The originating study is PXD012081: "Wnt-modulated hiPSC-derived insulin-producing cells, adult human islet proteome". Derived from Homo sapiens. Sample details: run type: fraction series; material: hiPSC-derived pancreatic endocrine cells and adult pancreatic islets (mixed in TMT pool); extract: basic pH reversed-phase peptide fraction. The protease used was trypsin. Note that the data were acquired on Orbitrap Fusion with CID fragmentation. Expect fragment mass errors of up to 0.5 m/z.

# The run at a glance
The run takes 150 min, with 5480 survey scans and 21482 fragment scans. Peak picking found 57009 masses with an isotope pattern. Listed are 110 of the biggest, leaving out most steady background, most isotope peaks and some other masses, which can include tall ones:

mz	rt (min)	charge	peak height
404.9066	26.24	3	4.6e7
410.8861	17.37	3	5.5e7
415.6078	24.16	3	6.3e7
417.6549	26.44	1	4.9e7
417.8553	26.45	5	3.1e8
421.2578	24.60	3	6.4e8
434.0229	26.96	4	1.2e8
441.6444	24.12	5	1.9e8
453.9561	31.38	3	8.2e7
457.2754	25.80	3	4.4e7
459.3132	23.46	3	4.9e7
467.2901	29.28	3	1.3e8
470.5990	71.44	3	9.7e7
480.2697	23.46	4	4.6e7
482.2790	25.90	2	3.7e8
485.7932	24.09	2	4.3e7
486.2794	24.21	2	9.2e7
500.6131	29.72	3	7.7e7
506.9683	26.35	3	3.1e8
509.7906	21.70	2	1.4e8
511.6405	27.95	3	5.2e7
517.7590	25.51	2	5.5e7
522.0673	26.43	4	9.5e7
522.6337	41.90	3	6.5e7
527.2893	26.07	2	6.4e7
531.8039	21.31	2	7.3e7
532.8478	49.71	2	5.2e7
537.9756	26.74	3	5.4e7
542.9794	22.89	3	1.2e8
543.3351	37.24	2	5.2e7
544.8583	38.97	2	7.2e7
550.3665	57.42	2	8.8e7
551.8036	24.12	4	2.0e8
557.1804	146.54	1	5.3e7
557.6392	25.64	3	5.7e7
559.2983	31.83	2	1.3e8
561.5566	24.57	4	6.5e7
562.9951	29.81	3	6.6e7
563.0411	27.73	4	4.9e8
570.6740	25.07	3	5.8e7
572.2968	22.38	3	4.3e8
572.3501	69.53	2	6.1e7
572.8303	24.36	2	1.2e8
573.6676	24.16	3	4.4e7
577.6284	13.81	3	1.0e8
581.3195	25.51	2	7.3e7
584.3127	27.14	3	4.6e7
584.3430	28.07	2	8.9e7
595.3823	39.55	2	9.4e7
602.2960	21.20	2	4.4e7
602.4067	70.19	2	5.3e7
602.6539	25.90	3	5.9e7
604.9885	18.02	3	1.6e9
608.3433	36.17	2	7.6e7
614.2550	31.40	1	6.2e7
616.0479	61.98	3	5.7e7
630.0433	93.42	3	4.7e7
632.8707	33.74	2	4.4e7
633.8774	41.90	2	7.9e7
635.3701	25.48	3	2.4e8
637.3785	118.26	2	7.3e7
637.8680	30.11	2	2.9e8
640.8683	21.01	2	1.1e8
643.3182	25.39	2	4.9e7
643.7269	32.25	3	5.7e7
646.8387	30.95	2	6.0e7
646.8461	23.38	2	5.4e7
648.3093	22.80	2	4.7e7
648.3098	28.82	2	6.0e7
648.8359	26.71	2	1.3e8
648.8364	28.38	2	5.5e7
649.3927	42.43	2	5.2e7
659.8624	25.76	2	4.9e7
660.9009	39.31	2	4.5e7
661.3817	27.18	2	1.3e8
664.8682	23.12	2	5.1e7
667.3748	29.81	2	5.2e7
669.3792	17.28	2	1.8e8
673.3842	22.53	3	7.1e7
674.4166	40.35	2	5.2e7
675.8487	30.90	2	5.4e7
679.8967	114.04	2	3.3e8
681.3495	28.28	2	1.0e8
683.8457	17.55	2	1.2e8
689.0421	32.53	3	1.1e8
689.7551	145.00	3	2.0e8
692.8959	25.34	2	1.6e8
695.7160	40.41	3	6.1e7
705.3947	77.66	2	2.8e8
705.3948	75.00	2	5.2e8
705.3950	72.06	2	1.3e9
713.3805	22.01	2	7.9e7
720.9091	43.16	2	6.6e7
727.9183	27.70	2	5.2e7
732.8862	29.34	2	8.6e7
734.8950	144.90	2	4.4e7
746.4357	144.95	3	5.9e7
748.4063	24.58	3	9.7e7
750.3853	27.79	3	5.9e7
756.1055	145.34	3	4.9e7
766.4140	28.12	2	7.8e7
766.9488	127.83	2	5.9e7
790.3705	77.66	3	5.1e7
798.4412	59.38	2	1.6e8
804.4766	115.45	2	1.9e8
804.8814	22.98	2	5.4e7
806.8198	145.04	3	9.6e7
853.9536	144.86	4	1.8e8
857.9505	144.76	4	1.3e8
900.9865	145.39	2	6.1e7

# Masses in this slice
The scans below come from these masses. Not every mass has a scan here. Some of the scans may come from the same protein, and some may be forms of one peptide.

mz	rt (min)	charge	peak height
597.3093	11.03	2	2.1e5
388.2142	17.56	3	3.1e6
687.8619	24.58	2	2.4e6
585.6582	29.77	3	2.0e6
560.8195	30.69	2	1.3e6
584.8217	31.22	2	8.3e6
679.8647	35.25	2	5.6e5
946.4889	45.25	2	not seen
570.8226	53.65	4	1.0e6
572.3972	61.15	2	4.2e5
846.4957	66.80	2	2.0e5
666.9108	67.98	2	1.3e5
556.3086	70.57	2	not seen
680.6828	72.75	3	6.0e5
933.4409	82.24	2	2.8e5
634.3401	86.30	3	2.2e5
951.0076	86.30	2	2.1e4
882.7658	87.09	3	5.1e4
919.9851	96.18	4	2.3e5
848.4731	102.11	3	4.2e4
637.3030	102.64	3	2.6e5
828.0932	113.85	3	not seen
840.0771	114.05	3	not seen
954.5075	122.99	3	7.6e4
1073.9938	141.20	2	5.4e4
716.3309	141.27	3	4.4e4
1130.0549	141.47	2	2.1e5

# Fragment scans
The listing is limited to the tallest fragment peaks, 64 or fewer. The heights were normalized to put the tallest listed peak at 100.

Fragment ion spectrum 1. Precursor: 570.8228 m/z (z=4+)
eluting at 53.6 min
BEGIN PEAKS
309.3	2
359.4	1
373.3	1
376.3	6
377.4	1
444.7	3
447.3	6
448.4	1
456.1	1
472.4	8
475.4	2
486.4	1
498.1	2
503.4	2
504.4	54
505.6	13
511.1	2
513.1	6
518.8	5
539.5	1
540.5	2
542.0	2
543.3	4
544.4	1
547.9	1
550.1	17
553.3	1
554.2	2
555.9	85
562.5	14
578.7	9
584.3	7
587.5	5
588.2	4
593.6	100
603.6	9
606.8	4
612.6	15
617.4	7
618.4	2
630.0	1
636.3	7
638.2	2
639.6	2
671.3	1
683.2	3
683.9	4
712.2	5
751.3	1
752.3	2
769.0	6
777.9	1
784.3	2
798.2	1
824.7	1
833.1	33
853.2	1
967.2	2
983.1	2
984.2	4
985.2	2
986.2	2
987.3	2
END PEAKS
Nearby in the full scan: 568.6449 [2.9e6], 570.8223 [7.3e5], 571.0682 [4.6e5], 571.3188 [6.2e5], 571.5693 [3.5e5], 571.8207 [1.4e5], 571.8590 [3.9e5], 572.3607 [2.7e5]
Labelled peaks: nothing assigned
ID: not identified

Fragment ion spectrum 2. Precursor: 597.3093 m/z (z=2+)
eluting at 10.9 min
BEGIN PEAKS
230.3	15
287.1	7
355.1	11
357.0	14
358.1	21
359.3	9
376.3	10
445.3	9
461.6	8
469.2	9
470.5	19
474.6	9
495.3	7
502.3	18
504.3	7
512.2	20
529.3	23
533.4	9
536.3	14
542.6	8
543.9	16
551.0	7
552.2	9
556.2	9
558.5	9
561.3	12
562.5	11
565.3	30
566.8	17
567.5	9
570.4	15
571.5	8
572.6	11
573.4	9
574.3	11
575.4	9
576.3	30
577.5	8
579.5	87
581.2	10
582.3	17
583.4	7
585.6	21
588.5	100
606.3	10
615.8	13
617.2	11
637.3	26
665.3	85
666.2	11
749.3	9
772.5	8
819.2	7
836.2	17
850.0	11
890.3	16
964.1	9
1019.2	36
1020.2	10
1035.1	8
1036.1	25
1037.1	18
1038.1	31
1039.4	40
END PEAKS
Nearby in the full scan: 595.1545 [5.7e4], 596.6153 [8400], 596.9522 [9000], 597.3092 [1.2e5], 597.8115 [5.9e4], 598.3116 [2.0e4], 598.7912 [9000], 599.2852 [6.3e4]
Labelled peaks:
| m/z | ion |
|---|---|
| 529.3 | y5 |
| 749.3 | y7 +GY |
| 836.2 | y8 +S |
| 358.1 | b2 +(tmt)-GA |
| 502.3 | b4 +SG |
| 665.3 | b5 +Y |
| 1019.2 | b9 |
| 512.2 | y5-NH3 |
| 445.3 | b3 or y9-H2O++ |
| 890.3 | b8 or y9-NH3 |
| 588.5 | precursor-H2O++ |
| 666.2 | b5 isotope |
| 1020.2 | b9 isotope |
ID: (tmt)-GASGYPGAER
Conf.: 99%
From: Zinc finger protein 738 (ZNF738, Q8NE65)

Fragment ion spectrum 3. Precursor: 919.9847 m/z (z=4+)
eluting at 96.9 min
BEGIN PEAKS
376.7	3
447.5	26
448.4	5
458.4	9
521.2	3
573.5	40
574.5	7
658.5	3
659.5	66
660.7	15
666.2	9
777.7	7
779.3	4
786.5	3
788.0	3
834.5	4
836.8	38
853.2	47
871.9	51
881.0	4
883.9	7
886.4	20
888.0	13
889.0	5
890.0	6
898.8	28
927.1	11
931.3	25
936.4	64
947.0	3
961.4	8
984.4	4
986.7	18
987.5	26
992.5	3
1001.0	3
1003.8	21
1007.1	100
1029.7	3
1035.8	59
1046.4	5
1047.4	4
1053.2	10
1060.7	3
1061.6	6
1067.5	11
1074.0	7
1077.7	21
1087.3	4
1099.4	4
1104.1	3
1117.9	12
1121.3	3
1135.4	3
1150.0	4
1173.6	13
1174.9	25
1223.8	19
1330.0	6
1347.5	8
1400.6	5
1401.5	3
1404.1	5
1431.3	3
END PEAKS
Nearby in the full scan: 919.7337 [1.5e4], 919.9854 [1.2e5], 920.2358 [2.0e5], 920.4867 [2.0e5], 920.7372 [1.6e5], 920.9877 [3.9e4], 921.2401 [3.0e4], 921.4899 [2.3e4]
Labelled peaks:
| m/z | ion |
|---|---|
| 447.5 | y2 +AK(tmt) |
| 659.5 | y4 +PD |
| 1003.8 | y13++ |
| 931.3 | y18+++ |
| 1035.8 | y21+++ +PTD |
| 458.4 | b2 +(tmt)-ID |
| 573.5 | b3 +D |
| 886.4 | b6 +PTD |
| 666.2 | b8++ +SK(tmt) |
| 836.8 | b11++ +PED |
| 1347.5 | b17++ |
| 898.8 | b17+++ |
| 1404.1 | b18++ +I |
| 936.4 | b18+++ |
| 1007.1 | b20+++ +PD |
| 1077.7 | b22+++ +PD |
| 853.2 | b16+++ or y11++ |
| 448.4 | y2 isotope |
| 574.5 | b3 isotope |
| 660.7 | y4 isotope |
ID: (tmt)-IDDPTDSK(tmt)PEDWDK(tmt)PEHIPDPDAK(tmt)
Conf.: 99%
From: Calreticulin (CALR, P27797)

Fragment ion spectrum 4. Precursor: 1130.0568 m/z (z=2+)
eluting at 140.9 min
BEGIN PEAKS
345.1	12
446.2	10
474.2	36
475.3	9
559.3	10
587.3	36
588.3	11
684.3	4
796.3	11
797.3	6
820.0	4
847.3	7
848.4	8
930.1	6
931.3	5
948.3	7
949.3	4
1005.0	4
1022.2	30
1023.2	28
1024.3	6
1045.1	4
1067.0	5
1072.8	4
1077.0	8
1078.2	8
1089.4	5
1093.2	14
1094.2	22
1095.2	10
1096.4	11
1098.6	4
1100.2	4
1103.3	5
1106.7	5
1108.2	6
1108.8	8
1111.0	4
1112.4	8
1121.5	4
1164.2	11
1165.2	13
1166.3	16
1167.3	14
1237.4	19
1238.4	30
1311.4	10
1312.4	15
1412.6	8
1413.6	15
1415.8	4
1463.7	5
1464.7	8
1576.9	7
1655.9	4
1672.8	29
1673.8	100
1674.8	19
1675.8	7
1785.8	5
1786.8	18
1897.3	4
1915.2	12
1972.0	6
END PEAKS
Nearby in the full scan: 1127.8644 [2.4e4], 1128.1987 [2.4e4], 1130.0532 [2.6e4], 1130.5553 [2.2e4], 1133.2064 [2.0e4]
Labelled peaks:
| m/z | ion |
|---|---|
| 796.3 | y6 |
| 1022.2 | y8 +PE |
| 1093.2 | y9 +A |
| 1164.2 | y10 +A |
| 1311.4 | y11 +F |
| 1412.6 | y12 +T |
| 1672.8 | y14 +PY |
| 1785.8 | y15 +L |
| 345.1 | b1 +(tmt)-D |
| 474.2 | b2 +E |
| 587.3 | b3 +L |
| 684.3 | b4 +P |
| 847.3 | b5 +Y |
| 948.3 | b6 +T |
| 1166.3 | b8 +FA |
| 1237.4 | b9 +A |
| 1463.7 | b11 +PE |
| 1972.0 | b15 |
| 1655.9 | y14-NH3 |
| 446.2 | a2 |
| 559.3 | a3 |
| 475.3 | b2 isotope |
| 588.3 | b3 isotope |
| 797.3 | y6 isotope |
| 949.3 | b6 isotope |
| 1167.3 | b8 isotope |
ID: (tmt)-DELPYTFAAPESYEELR
Conf.: 99%
From: Nucleolar protein 14 (NOP14, P78316)

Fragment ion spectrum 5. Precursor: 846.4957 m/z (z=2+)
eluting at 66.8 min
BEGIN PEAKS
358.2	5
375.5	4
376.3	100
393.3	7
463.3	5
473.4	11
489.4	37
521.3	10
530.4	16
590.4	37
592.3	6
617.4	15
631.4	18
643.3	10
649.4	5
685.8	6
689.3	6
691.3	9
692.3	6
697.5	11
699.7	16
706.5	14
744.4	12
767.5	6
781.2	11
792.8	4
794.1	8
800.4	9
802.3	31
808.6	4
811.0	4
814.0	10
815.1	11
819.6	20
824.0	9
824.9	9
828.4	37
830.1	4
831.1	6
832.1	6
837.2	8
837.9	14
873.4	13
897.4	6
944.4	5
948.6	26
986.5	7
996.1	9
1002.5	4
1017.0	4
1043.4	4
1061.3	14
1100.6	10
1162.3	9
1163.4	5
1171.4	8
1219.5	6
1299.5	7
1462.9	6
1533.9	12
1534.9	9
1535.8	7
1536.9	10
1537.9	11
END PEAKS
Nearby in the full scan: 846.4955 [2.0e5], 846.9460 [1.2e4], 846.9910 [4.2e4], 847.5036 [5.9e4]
Labelled peaks:
| m/z | ion |
|---|---|
| 376.3 | y1 +K(tmt) |
| 473.4 | y2 +P |
| 530.4 | y3 +G |
| 631.4 | y4 +T |
| 744.4 | y5 +I |
| 873.4 | y6 +E |
| 986.5 | y7 +L |
| 1100.6 | y8 +N |
| 393.3 | b1 +(tmt)-Y |
| 521.3 | b2 +Q |
| 592.3 | b3 +A |
| 706.5 | b4 +N |
| 819.6 | b5 +L |
| 948.6 | b6 +E |
| 1219.5 | b9 +ITG |
| 358.2 | y1-H2O |
| 689.3 | b4-NH3 |
| 802.3 | b5-NH3 |
ID: (tmt)-YQANLEITGPK(tmt)
Conf.: 90%
From: Tetratricopeptide repeat protein 17 (TTC17, Q96AE7)

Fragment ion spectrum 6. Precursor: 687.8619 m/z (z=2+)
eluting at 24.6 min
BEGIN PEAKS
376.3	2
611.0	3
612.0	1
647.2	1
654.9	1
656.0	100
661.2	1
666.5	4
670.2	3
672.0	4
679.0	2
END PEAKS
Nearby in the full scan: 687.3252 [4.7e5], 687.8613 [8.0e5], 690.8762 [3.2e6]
Labelled peaks:
| m/z | ion |
|---|---|
| 376.3 | y1 +K(tmt) |
| 670.2 | y3 +YM |
| 679.0 | precursor-H2O++ |
ID: (tmt)-M(ox)AQEYMK(tmt)
Conf.: 80%
Next best: (tmt)-MAQEYM(ox)K(tmt) (5%)
The fragments leave the site open.
From: Mitogen-activated protein kinase kinase kinase 7 (MAP3K7, O43318)

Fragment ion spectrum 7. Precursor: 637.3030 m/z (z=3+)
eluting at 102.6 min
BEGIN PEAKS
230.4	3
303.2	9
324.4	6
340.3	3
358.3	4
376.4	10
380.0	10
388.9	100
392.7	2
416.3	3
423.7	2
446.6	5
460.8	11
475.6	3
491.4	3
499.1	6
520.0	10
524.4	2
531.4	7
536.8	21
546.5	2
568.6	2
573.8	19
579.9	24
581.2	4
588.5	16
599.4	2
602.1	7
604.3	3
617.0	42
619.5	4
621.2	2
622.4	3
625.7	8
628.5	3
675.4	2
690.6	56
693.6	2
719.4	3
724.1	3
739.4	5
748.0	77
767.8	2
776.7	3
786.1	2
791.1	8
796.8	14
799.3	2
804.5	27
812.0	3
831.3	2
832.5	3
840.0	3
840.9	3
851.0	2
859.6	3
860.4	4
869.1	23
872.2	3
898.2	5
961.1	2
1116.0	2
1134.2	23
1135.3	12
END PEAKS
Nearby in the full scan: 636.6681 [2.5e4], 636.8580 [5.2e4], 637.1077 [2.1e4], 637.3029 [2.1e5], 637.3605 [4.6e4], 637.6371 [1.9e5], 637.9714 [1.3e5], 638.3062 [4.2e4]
Labelled peaks:
| m/z | ion |
|---|---|
| 376.4 | y1 +K(tmt) |
| 491.4 | y2 +D |
| 324.4 | y3++ +R |
| 776.7 | y4 +E |
| 388.9 | y4++ |
| 520.0 | y6++ +FD |
| 588.5 | y7++ +H |
| 617.0 | y8++ +G |
| 690.6 | y9++ +F |
| 460.8 | y9+++ |
| 748.0 | y10++ +D |
| 804.5 | y11++ +L |
| 536.8 | y11+++ |
| 869.1 | y12++ +E |
| 303.2 | b2 +(ac)-ME |
| 416.3 | b3 +L |
| 531.4 | b4 +D |
ID: (ac)-MELDFGHFDERDK(tmt)
Conf.: 99%
From: Neuronal migration protein doublecortin (DCX, O43602)

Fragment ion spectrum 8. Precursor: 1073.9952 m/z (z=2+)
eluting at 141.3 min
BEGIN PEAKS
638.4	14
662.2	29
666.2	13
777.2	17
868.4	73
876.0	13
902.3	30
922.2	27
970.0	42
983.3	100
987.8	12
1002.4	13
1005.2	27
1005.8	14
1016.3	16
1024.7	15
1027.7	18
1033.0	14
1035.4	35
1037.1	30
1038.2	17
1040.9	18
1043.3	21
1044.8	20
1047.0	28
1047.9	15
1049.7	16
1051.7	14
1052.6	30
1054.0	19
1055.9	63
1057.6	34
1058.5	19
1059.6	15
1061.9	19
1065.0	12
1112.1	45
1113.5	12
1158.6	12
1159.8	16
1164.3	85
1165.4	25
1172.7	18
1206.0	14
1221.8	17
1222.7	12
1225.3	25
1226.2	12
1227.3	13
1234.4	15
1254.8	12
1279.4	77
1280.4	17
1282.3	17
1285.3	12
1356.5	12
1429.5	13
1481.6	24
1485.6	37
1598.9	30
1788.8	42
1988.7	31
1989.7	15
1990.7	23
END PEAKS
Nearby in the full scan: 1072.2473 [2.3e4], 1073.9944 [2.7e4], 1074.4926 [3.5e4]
Labelled peaks:
| m/z | ion |
|---|---|
| 662.2 | y5 |
| 922.2 | y7 +ME |
| 1035.4 | y8 +I |
| 1164.3 | y9 +E |
| 1279.4 | y10 +D |
| 1481.6 | y12 +SD |
| 1788.8 | y15 +SGY |
| 666.2 | b4 |
| 868.4 | b6 +SD |
| 983.3 | b7 +D |
| 1112.1 | b8 +E |
| 1225.3 | b9 +I |
| 1356.5 | b10 +M |
| 1485.6 | b11 +E |
| 1598.9 | b12 +L |
| 638.4 | a4 |
| 1065.0 | precursor-H2O++ |
| 1165.4 | y9 isotope |
| 1226.2 | b9 isotope |
| 1280.4 | y10 isotope |
ID: (tmt)-ESGYSDDEIMELWSTR
Conf.: 99%
From: Pogo transposable element with ZNF domain (POGZ, Q7Z3K3)

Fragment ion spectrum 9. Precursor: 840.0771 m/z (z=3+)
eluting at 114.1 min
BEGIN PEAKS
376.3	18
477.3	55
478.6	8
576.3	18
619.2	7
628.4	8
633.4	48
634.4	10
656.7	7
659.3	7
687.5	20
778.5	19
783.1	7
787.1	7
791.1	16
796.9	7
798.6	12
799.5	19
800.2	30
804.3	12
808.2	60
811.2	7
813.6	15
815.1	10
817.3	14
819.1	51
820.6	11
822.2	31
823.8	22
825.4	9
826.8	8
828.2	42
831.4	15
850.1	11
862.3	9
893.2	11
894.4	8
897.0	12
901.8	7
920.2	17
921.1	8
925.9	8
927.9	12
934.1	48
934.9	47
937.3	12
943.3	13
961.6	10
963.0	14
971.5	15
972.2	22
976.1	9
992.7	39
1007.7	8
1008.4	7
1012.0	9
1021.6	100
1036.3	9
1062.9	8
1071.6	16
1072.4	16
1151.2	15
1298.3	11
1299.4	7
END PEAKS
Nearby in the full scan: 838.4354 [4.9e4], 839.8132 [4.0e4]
Labelled peaks:
| m/z | ion |
|---|---|
| 376.3 | y1 +K(tmt) |
| 477.3 | y2 +T |
| 576.3 | y3 +V |
| 633.4 | y4 +G |
| 819.1 | y5 +W |
| 920.2 | y6 +T |
| 813.6 | y12++ |
| 659.3 | b4 |
| 822.2 | b5 +Y |
| 893.2 | b6 +A |
| 1151.2 | b8 +EE |
| 1298.3 | b9 +F |
| 800.2 | b12++ +GNE |
| 943.3 | b14++ +TW |
| 972.2 | b15++ +G |
| 1021.6 | b16++ +V |
| 963.0 | b15-H2O++ |
| 1062.9 | b17-H2O++ |
| 804.3 | b5-H2O or y12-H2O++ |
| 634.4 | y4 isotope |
| 894.4 | b6 isotope |
| 921.1 | y6 isotope |
| 1299.4 | b9 isotope |
ID: (tmt)-NDEAYAEEFGNETWGVTK(tmt)
Conf.: 99%
From: Calreticulin (CALR, P27797)

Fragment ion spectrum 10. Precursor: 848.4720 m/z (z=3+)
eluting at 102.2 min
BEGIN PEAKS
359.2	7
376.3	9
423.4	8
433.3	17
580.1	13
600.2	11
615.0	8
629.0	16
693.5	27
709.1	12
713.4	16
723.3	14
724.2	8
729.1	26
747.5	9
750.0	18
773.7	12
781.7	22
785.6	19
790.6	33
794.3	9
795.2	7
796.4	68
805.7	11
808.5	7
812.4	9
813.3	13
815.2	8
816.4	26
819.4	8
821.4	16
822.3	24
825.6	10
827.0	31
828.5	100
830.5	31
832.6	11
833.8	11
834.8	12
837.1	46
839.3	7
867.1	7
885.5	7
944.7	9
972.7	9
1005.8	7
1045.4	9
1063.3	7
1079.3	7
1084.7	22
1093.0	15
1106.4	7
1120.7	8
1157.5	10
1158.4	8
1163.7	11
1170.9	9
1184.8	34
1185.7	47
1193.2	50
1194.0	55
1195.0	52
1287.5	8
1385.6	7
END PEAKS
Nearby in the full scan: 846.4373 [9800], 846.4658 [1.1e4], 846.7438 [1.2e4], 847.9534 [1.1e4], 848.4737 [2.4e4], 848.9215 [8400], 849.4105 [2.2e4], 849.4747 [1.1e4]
Labelled peaks:
| m/z | ion |
|---|---|
| 423.4 | y5++ |
| 1045.4 | y7 +AE |
| 580.1 | y8++ +I |
| 709.1 | y10++ +EE |
| 773.7 | y11++ +E |
| 972.7 | y14++ +LER |
| 1093.0 | y16++ +QL |
| 729.1 | y16+++ |
| 359.2 | b1 +(tmt)-E |
| 600.2 | b3 +QL |
| 713.4 | b4 +L |
| 629.0 | b8++ |
| 1385.6 | b9 +E |
| 693.5 | b9++ |
| 750.0 | b10++ +I |
| 785.6 | b11++ +A |
| 1120.7 | b15++ |
| 747.5 | b15+++ |
| 1184.8 | b16++ +E |
| 790.6 | b16+++ |
ID: (tmt)-EQLLEREEEIAELK(tmt)AER
Conf.: 99%
From: Liprin-alpha-3 (PPFIA3, O75145) (or a close relative)

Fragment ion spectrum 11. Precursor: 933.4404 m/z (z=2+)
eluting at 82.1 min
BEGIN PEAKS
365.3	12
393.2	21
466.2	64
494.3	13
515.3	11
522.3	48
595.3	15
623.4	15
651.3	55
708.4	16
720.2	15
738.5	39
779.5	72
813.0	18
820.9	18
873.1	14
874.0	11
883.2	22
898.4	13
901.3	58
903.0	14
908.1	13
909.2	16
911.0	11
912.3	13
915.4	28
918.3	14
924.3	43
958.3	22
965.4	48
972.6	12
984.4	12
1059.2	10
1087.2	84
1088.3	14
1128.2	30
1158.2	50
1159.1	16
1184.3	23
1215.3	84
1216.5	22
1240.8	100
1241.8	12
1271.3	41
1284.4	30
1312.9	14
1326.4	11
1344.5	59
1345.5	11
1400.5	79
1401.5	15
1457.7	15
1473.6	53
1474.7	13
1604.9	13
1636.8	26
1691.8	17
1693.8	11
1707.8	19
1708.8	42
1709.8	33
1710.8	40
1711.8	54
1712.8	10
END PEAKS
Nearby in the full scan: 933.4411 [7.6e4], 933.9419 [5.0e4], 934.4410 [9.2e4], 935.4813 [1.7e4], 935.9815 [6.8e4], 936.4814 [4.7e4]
Labelled peaks:
| m/z | ion |
|---|---|
| 466.2 | y4 |
| 595.3 | y5 +E |
| 708.4 | y6 +L |
| 779.5 | y7 +A |
| 908.1 | y8 +E |
| 965.4 | y9 +G |
| 1128.2 | y10 +Y |
| 1215.3 | y11 +S |
| 1344.5 | y12 +E |
| 1473.6 | y13 +E |
| 393.2 | b1 +(tmt)-Y |
| 522.3 | b2 +E |
| 651.3 | b3 +E |
| 738.5 | b4 +S |
| 901.3 | b5 +Y |
| 958.3 | b6 +G |
| 1087.2 | b7 +E |
| 1158.2 | b8 +A |
| 1271.3 | b9 +L |
| 1400.5 | b10 +E |
| 1457.7 | b11 +G |
| 1604.9 | b12 +F |
| 1691.8 | b13 +S |
| 1326.4 | y12-H2O |
| 720.2 | b4-H2O |
| 883.2 | b5-H2O |
| 365.3 | a1 |
| 494.3 | a2 |
| 623.4 | a3 |
| 924.3 | precursor-H2O++ |
| 1088.3 | b7 isotope |
| 1159.1 | b8 isotope |
| 1216.5 | y11 isotope |
| 1345.5 | y12 isotope |
| 1401.5 | b10 isotope |
| 1474.7 | y13 isotope |
ID: (tmt)-YEESYGEALEGFSR
Conf.: 99%
From: Tetratricopeptide repeat protein 5 (TTC5, Q8N0Z6)

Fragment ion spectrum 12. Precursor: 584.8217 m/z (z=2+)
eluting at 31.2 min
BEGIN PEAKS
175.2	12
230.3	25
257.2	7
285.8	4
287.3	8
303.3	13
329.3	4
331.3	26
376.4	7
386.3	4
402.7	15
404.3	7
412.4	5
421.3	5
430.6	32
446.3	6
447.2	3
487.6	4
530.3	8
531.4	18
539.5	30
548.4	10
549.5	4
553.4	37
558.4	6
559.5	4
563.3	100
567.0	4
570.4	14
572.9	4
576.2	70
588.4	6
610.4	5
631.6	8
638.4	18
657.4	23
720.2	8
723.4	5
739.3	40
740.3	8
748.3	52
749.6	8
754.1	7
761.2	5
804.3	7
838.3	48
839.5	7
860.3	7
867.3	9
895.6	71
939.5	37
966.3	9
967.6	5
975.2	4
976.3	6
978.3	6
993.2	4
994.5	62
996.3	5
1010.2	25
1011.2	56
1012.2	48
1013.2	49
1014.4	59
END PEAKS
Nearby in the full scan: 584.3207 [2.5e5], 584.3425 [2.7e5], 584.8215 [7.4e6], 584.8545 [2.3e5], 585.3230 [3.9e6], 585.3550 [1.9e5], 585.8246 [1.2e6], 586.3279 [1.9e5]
Labelled peaks:
| m/z | ion |
|---|---|
| 175.2 | y1 +R |
| 421.3 | y3 +FV |
| 638.4 | y5 +GC(cam) |
| 739.3 | y6 +T |
| 838.3 | y7 +V |
| 331.3 | b1 +(tmt)-T |
| 531.4 | b3 +VT |
| 588.4 | b4 +G |
| 748.3 | b5 +C(cam) |
| 895.6 | b6 +F |
| 994.5 | b7 +V |
| 257.2 | y2-NH3 |
| 404.3 | y3-NH3 |
| 412.4 | b2-H2O |
| 570.4 | b4-H2O |
| 303.3 | a1 |
| 576.2 | precursor-H2O++ |
| 740.3 | y6 isotope |
| 839.5 | y7 isotope |
ID: (tmt)-TVTGC(cam)FVR
Conf.: 99%
From: RNA polymerase-associated protein RTF1 homolog (RTF1, Q92541)

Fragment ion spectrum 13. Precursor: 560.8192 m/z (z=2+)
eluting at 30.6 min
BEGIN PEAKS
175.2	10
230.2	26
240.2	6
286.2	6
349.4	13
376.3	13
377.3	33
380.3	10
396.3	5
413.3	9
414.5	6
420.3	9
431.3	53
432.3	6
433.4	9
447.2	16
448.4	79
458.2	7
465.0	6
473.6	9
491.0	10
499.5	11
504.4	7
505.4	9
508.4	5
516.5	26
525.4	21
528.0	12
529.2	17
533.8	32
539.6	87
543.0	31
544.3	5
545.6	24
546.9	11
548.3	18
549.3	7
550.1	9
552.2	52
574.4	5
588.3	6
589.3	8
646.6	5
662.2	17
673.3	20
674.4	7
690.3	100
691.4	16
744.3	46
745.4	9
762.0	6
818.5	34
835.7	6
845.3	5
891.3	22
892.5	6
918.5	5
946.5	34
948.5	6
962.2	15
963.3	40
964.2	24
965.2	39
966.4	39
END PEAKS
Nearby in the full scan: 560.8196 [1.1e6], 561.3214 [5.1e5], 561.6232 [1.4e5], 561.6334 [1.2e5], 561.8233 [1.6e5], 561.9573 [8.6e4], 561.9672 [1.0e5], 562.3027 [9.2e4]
Labelled peaks:
| m/z | ion |
|---|---|
| 175.2 | y1 +R |
| 431.3 | y3 +QQ |
| 673.3 | y5 +LE |
| 744.3 | y6 +A |
| 377.3 | b1 +(tmt)-F |
| 448.4 | b2 +A |
| 690.3 | b4 +LE |
| 818.5 | b5 +Q |
| 946.5 | b6 +Q |
| 286.2 | y2-NH3 |
| 413.3 | y3-H2O |
| 349.4 | a1 |
| 420.3 | a2 |
| 918.5 | a6 |
| 552.2 | precursor-H2O++ |
| 432.3 | y3 isotope |
| 674.4 | y5 isotope |
| 691.4 | b4 isotope |
| 745.4 | y6 isotope |
ID: (tmt)-FALEQQR
Conf.: 90%
From: Nucleolar protein 14 (NOP14, P78316)

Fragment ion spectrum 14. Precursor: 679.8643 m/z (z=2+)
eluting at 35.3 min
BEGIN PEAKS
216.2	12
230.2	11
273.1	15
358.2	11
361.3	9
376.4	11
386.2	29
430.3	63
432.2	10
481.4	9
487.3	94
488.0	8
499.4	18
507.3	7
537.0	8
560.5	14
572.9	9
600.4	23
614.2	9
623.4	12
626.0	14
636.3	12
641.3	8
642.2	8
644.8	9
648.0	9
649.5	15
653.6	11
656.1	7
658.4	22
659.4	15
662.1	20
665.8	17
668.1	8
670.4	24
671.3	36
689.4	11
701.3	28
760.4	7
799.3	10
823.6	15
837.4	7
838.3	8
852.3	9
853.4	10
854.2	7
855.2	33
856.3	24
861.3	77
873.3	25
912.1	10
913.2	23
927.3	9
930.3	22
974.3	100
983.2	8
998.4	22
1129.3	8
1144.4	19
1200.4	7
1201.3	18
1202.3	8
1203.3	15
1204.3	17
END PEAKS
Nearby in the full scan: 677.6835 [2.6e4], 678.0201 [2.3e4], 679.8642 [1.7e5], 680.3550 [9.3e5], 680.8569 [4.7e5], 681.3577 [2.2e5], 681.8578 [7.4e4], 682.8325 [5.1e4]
Labelled peaks:
| m/z | ion |
|---|---|
| 376.4 | y1 +K(tmt) |
| 507.3 | y2 +M |
| 670.4 | y3 +Y |
| 799.3 | y4 +E |
| 927.3 | y5 +Q |
| 998.4 | y6 +A |
| 361.3 | b1 +(tmt)-M |
| 432.2 | b2 +A |
| 560.5 | b3 +Q |
| 689.4 | b4 +E |
| 852.3 | b5 +Y |
| 358.2 | y1-H2O |
| 671.3 | precursor-H2O++ |
ID: (tmt)-MAQEYMK(tmt)
Conf.: 90%
From: Mitogen-activated protein kinase kinase kinase 7 (MAP3K7, O43318)

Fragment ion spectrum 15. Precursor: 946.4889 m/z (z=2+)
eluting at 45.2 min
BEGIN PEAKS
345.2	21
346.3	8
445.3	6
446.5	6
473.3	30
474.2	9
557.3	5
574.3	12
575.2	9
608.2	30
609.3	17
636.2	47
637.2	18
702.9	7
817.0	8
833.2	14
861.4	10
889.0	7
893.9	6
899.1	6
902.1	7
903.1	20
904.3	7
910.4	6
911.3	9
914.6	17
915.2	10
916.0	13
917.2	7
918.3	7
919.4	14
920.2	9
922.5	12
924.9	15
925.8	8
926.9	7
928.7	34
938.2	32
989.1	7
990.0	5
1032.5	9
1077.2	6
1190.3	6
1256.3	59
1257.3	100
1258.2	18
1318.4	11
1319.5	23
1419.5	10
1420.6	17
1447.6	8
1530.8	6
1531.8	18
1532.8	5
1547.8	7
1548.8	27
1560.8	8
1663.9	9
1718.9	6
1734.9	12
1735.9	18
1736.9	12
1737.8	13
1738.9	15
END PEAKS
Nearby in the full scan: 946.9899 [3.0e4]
Labelled peaks:
| m/z | ion |
|---|---|
| 574.3 | y5 |
| 1256.3 | y11 |
| 1419.5 | y12 +Y |
| 1547.8 | y13 +Q |
| 345.2 | b1 +(tmt)-D |
| 473.3 | b2 +Q |
| 636.2 | b3 +Y |
| 861.4 | b5 +PQ |
| 1318.4 | b9 |
| 557.3 | y5-NH3 |
| 1530.8 | y13-NH3 |
| 445.3 | a2 |
| 608.2 | a3 |
| 833.2 | a5 |
| 1531.8 | a11 |
| 474.2 | b2 isotope |
| 637.2 | b3 isotope |
ID: (tmt)-DQYPQQSLEQIGTR
Conf.: 99%
From: Tetratricopeptide repeat protein 17 (TTC17, Q96AE7)

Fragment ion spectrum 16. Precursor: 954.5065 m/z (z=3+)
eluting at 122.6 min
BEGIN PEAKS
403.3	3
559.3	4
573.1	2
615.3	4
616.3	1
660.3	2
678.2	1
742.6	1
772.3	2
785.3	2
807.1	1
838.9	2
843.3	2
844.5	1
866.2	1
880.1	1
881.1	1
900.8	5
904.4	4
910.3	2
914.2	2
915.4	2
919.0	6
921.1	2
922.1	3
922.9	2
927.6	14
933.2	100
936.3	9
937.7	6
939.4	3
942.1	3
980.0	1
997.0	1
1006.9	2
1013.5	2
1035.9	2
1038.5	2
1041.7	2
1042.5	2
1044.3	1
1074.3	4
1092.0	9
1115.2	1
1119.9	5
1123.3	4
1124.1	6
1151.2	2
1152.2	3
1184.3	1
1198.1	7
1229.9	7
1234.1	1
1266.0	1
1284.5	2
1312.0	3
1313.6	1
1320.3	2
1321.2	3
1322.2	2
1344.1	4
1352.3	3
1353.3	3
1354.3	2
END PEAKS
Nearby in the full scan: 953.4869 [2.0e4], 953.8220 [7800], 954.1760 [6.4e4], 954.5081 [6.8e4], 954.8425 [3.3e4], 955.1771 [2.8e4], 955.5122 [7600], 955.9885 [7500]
Labelled peaks:
| m/z | ion |
|---|---|
| 403.3 | y3 +VER |
| 615.3 | y5 +PD |
| 559.3 | b3 +(tmt)-TLD |
| 900.8 | b12++ |
| 1074.3 | b15++ +M(ox)EA |
| 1229.9 | b18++ +VPD |
| 616.3 | y5 isotope |
ID: (tmt)-TLDNVAIVEEEK(tmt)M(ox)EAVPDVER with an M+1 precursor
Conf.: 98%
From: (E3-independent) E2 ubiquitin-conjugating enzyme (UBE2O, Q9C0C9)

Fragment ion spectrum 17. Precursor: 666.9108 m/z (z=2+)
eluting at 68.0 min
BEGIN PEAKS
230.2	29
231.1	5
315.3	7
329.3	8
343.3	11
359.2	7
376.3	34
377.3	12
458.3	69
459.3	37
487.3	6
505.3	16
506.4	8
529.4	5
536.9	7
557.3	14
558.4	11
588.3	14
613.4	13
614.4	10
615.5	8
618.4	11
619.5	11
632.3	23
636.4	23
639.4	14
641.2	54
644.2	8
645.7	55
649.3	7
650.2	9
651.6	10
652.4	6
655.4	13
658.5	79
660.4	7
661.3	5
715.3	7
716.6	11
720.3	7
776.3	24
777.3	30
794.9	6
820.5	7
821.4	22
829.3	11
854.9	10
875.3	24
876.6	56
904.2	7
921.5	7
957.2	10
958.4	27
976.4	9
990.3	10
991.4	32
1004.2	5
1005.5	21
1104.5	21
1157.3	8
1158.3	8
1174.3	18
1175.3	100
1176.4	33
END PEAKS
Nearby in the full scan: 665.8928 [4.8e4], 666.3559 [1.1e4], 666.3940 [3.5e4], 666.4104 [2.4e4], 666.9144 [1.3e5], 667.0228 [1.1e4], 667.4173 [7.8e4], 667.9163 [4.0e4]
Labelled peaks:
| m/z | ion |
|---|---|
| 376.3 | y1 +K(tmt) |
| 505.3 | y2 +E |
| 618.4 | y3 +I |
| 776.3 | y5 +GT |
| 343.3 | b1 +(tmt)-L |
| 458.3 | b2 +D |
| 557.3 | b3 +V |
| 614.4 | b4 +G |
| 715.3 | b5 +T |
| 359.2 | y1-NH3 |
| 487.3 | y2-H2O |
| 315.3 | a1 |
| 529.4 | a3 |
| 377.3 | y1 isotope |
ID: (tmt)-LDVGTIEK(tmt)
Conf.: 99%
From: Inactive pancreatic lipase-related protein 1 (PNLIPRP1, P54315)

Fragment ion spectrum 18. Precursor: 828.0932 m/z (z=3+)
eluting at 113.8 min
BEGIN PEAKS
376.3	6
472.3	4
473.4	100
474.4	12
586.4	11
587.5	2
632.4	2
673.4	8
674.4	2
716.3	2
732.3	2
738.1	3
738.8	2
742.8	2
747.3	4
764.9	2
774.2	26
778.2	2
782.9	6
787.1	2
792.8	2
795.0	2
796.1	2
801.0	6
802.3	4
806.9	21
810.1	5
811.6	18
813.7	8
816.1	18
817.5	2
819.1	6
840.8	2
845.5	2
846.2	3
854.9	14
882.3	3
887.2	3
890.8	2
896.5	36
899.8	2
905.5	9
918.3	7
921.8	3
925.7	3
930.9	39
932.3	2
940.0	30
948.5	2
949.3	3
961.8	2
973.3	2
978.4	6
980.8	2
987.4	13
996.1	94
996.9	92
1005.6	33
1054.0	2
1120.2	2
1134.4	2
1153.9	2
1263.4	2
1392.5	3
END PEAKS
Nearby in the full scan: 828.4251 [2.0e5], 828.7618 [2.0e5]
Labelled peaks:
| m/z | ion |
|---|---|
| 376.3 | y1 +K(tmt) |
| 473.4 | y2 +P |
| 586.4 | y3 +I |
| 673.4 | y4 +S |
| 732.3 | b4 |
| 1263.4 | b9 |
| 1392.5 | b10 +E |
| 747.3 | b11++ +T |
| 782.9 | b12++ +A |
| 811.6 | b13++ +G |
| 854.9 | b14++ +S |
| 905.5 | b15++ +T |
| 1005.6 | b17++ +SI |
| 896.5 | b15-H2O++ |
| 940.0 | b16-H2O++ |
| 774.2 | b12-H2O++ or y5 |
| 474.4 | y2 isotope |
| 587.5 | y3 isotope |
| 674.4 | y4 isotope |
ID: (tmt)-EELMSSDLEETAGSTSIPK(tmt)
Conf.: 99%
From: Nucleolar protein 56 (NOP56, O00567)

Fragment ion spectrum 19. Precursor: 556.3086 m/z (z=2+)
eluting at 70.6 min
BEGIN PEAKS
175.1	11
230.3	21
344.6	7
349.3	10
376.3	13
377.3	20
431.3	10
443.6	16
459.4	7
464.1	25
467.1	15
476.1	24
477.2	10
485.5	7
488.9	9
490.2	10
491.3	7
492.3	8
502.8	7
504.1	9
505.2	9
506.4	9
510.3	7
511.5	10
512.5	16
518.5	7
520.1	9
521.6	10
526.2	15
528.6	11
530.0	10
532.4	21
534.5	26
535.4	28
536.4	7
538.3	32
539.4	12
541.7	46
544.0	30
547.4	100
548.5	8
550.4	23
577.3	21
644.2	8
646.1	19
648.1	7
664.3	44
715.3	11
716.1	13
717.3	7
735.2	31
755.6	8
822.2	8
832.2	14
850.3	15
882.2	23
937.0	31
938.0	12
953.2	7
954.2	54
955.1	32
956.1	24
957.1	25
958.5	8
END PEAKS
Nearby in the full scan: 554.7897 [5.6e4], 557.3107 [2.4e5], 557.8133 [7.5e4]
Labelled peaks:
| m/z | ion |
|---|---|
| 175.1 | y1 +R |
| 535.4 | y4 +SWS |
| 648.1 | y5 +L |
| 735.2 | y6 +S |
| 377.3 | b1 +(tmt)-F |
| 464.1 | b2 +S |
| 577.3 | b3 +L |
| 664.3 | b4 +S |
| 850.3 | b5 +W |
| 349.3 | a1 |
| 547.4 | precursor-H2O++ |
| 536.4 | y4 isotope |
ID: (tmt)-FSLSWSR
Conf.: 50%
Next best: (tmt)-FSISWSR (50%)
The I/L forms fit the peaks equally well.
From: Cytosolic beta-glucosidase (GBA3, Q9H227) (or a close relative)

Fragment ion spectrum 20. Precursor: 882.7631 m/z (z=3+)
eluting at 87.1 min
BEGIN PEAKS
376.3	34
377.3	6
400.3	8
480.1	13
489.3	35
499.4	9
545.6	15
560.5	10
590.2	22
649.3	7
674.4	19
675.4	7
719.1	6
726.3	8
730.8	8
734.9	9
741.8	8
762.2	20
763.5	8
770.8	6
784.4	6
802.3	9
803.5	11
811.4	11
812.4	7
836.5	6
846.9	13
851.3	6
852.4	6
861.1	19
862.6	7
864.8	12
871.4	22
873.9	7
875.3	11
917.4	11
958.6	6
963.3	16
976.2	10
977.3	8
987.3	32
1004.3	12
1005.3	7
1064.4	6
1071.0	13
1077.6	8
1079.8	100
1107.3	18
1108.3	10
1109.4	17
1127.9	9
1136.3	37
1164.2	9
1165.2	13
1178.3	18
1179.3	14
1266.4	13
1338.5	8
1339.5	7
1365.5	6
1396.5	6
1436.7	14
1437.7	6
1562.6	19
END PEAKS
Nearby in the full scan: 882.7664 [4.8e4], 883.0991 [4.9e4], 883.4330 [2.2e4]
Labelled peaks:
| m/z | ion |
|---|---|
| 376.3 | y1 +K(tmt) |
| 489.3 | y2 +L |
| 560.5 | y3 +A |
| 674.4 | y4 +N |
| 803.5 | y5 +E |
| 917.4 | y6 +N |
| 1004.3 | y7 +S |
| 1164.2 | y8 +C(cam) |
| 734.9 | y11++ +C(cam)GS |
| 649.3 | b4 |
| 762.2 | b5 +L |
| 875.3 | b6 +I |
| 976.2 | b7 +T |
| 1107.3 | b8 +M |
| 1178.3 | b9 +A |
| 1338.5 | b10 +C(cam) |
| 741.8 | b12++ +GS |
| 987.3 | b16++ |
| 1079.8 | b18++ +NA |
| 1136.3 | b19++ +L |
| 377.3 | y1 isotope |
| 675.4 | y4 isotope |
| 1005.3 | y7 isotope |
| 1108.3 | b8 isotope |
| 1179.3 | b9 isotope |
| 1339.5 | b10 isotope |
ID: (tmt)-GM(ox)SQLITMAC(cam)GSC(cam)SNENALK(tmt)
Conf.: 99%
From: 4-aminobutyrate aminotransferase, mitochondrial (ABAT, P80404)

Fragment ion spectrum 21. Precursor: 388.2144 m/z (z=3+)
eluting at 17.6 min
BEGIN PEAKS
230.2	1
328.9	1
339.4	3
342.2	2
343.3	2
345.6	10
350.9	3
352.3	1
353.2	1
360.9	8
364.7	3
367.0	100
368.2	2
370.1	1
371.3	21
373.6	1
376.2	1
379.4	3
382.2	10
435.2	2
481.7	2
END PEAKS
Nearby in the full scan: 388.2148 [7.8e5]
Labelled peaks:
| m/z | ion |
|---|---|
| 435.2 | y3 +LM(ox)R |
| 364.7 | b4++ |
| 382.2 | precursor-H2O+++ |
ID: (tmt)-IM(ox)THLM(ox)R
Conf.: 90%
From: Mitogen-activated protein kinase kinase kinase 7 (MAP3K7, O43318)

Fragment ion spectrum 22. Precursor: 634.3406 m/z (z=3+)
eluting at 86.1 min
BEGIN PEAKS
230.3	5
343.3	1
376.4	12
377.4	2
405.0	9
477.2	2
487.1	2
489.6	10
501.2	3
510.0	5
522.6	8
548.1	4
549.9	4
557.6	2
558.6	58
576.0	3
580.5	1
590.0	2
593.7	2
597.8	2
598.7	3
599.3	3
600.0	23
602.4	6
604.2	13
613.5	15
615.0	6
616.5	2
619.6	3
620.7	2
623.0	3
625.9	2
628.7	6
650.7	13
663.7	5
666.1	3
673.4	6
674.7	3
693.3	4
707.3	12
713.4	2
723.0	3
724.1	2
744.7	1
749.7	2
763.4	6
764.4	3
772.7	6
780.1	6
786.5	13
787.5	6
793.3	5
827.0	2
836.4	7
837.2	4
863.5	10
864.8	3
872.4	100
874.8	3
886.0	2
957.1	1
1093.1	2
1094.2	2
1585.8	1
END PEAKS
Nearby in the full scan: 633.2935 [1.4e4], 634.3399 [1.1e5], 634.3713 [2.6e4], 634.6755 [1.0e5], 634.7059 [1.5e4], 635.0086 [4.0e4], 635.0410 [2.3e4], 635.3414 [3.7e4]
Labelled peaks:
| m/z | ion |
|---|---|
| 376.4 | y1 +K(tmt) |
| 602.4 | y3 +LI |
| 673.4 | y4 +A |
| 786.5 | y5 +I |
| 477.2 | b2 +(tmt)-SC(cam) |
| 558.6 | b8++ |
| 615.0 | b9++ +I |
| 650.7 | b10++ +A |
| 707.3 | b11++ +L |
| 763.4 | b12++ +I |
| 489.6 | b7++ or y2 |
| 377.4 | y1 isotope |
| 787.5 | y5 isotope |
ID: (tmt)-SC(cam)VAC(cam)GNDIALIK(tmt) plus a sodium ion in place of a proton (+21.982 Da), site not determined
Conf.: 90%
From: Chymotrypsin-like elastase family member 3B (CELA3B, P08861) (or a close relative)

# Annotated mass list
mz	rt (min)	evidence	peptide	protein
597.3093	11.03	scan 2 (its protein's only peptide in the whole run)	(tmt)-GASGYPGAER	ZNF738 (rests on one peptide)
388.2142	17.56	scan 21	(tmt)-IM(ox)THLM(ox)R	MAP3K7
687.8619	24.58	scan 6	(tmt)-M(ox)AQEYMK(tmt) (site uncertain)	MAP3K7
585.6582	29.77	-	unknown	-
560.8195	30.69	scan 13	(tmt)-FALEQQR	NOP14
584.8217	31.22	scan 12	(tmt)-TVTGC(cam)FVR	RTF1
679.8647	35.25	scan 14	(tmt)-MAQEYMK(tmt)	MAP3K7
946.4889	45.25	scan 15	(tmt)-DQYPQQSLEQIGTR	TTC17
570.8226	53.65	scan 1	unknown	-
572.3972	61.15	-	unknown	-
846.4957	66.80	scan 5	(tmt)-YQANLEITGPK(tmt)	TTC17
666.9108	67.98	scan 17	(tmt)-LDVGTIEK(tmt)	PNLIPRP1
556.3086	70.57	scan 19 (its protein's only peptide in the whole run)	(tmt)-FSLSWSR (I or L uncertain)	GBA3 (or a close relative) (rests on one peptide)
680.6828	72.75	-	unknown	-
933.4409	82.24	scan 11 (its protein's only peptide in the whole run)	(tmt)-YEESYGEALEGFSR	TTC5 (rests on one peptide)
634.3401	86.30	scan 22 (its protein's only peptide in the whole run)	(tmt)-SC(cam)VAC(cam)GNDIALIK(tmt), carrying a sodium ion in place of a proton (+21.982 Da) at an undetermined site	CELA3B (or a close relative) (rests on one peptide)
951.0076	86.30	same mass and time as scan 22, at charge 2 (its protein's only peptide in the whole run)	(tmt)-SC(cam)VAC(cam)GNDIALIK(tmt), carrying a sodium ion in place of a proton (+21.982 Da) at an undetermined site	CELA3B (or a close relative) (rests on one peptide)
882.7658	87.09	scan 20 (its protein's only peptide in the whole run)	(tmt)-GM(ox)SQLITMAC(cam)GSC(cam)SNENALK(tmt)	ABAT (rests on one peptide)
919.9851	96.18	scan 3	(tmt)-IDDPTDSK(tmt)PEDWDK(tmt)PEHIPDPDAK(tmt)	CALR
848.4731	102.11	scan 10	(tmt)-EQLLEREEEIAELK(tmt)AER	PPFIA3 (or a close relative)
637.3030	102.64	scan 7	(ac)-MELDFGHFDERDK(tmt)	DCX
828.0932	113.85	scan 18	(tmt)-EELMSSDLEETAGSTSIPK(tmt)	NOP56
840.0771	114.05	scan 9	(tmt)-NDEAYAEEFGNETWGVTK(tmt)	CALR
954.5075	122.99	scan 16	(tmt)-TLDNVAIVEEEK(tmt)M(ox)EAVPDVER with an M+1 precursor	UBE2O
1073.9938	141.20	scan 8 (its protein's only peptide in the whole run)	(tmt)-ESGYSDDEIMELWSTR	POGZ (rests on one peptide)
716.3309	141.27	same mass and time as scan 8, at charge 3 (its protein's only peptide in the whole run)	(tmt)-ESGYSDDEIMELWSTR	POGZ (rests on one peptide)
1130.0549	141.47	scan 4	(tmt)-DELPYTFAAPESYEELR	NOP14

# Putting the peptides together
- Scans 3 and 9: 2 peptides of Calreticulin (CALR, P27797). These scans cover residues 225-248 and 334-351 of its 417 residues.
- Scans 4 and 13: 2 peptides of Nucleolar protein 14 (NOP14, P78316). These scans cover residues 105-111 and 420-436 of its 857 residues.
- Scans 5 and 15: 2 peptides of Tetratricopeptide repeat protein 17 (TTC17, Q96AE7). These scans cover residues 871-881 and 990-1003 of its 1141 residues.
- Scans 6, 14 and 21: 2 peptides of Mitogen-activated protein kinase kinase kinase 7 (MAP3K7, O43318). These scans cover residues 283-289 and 529-535 of its 606 residues.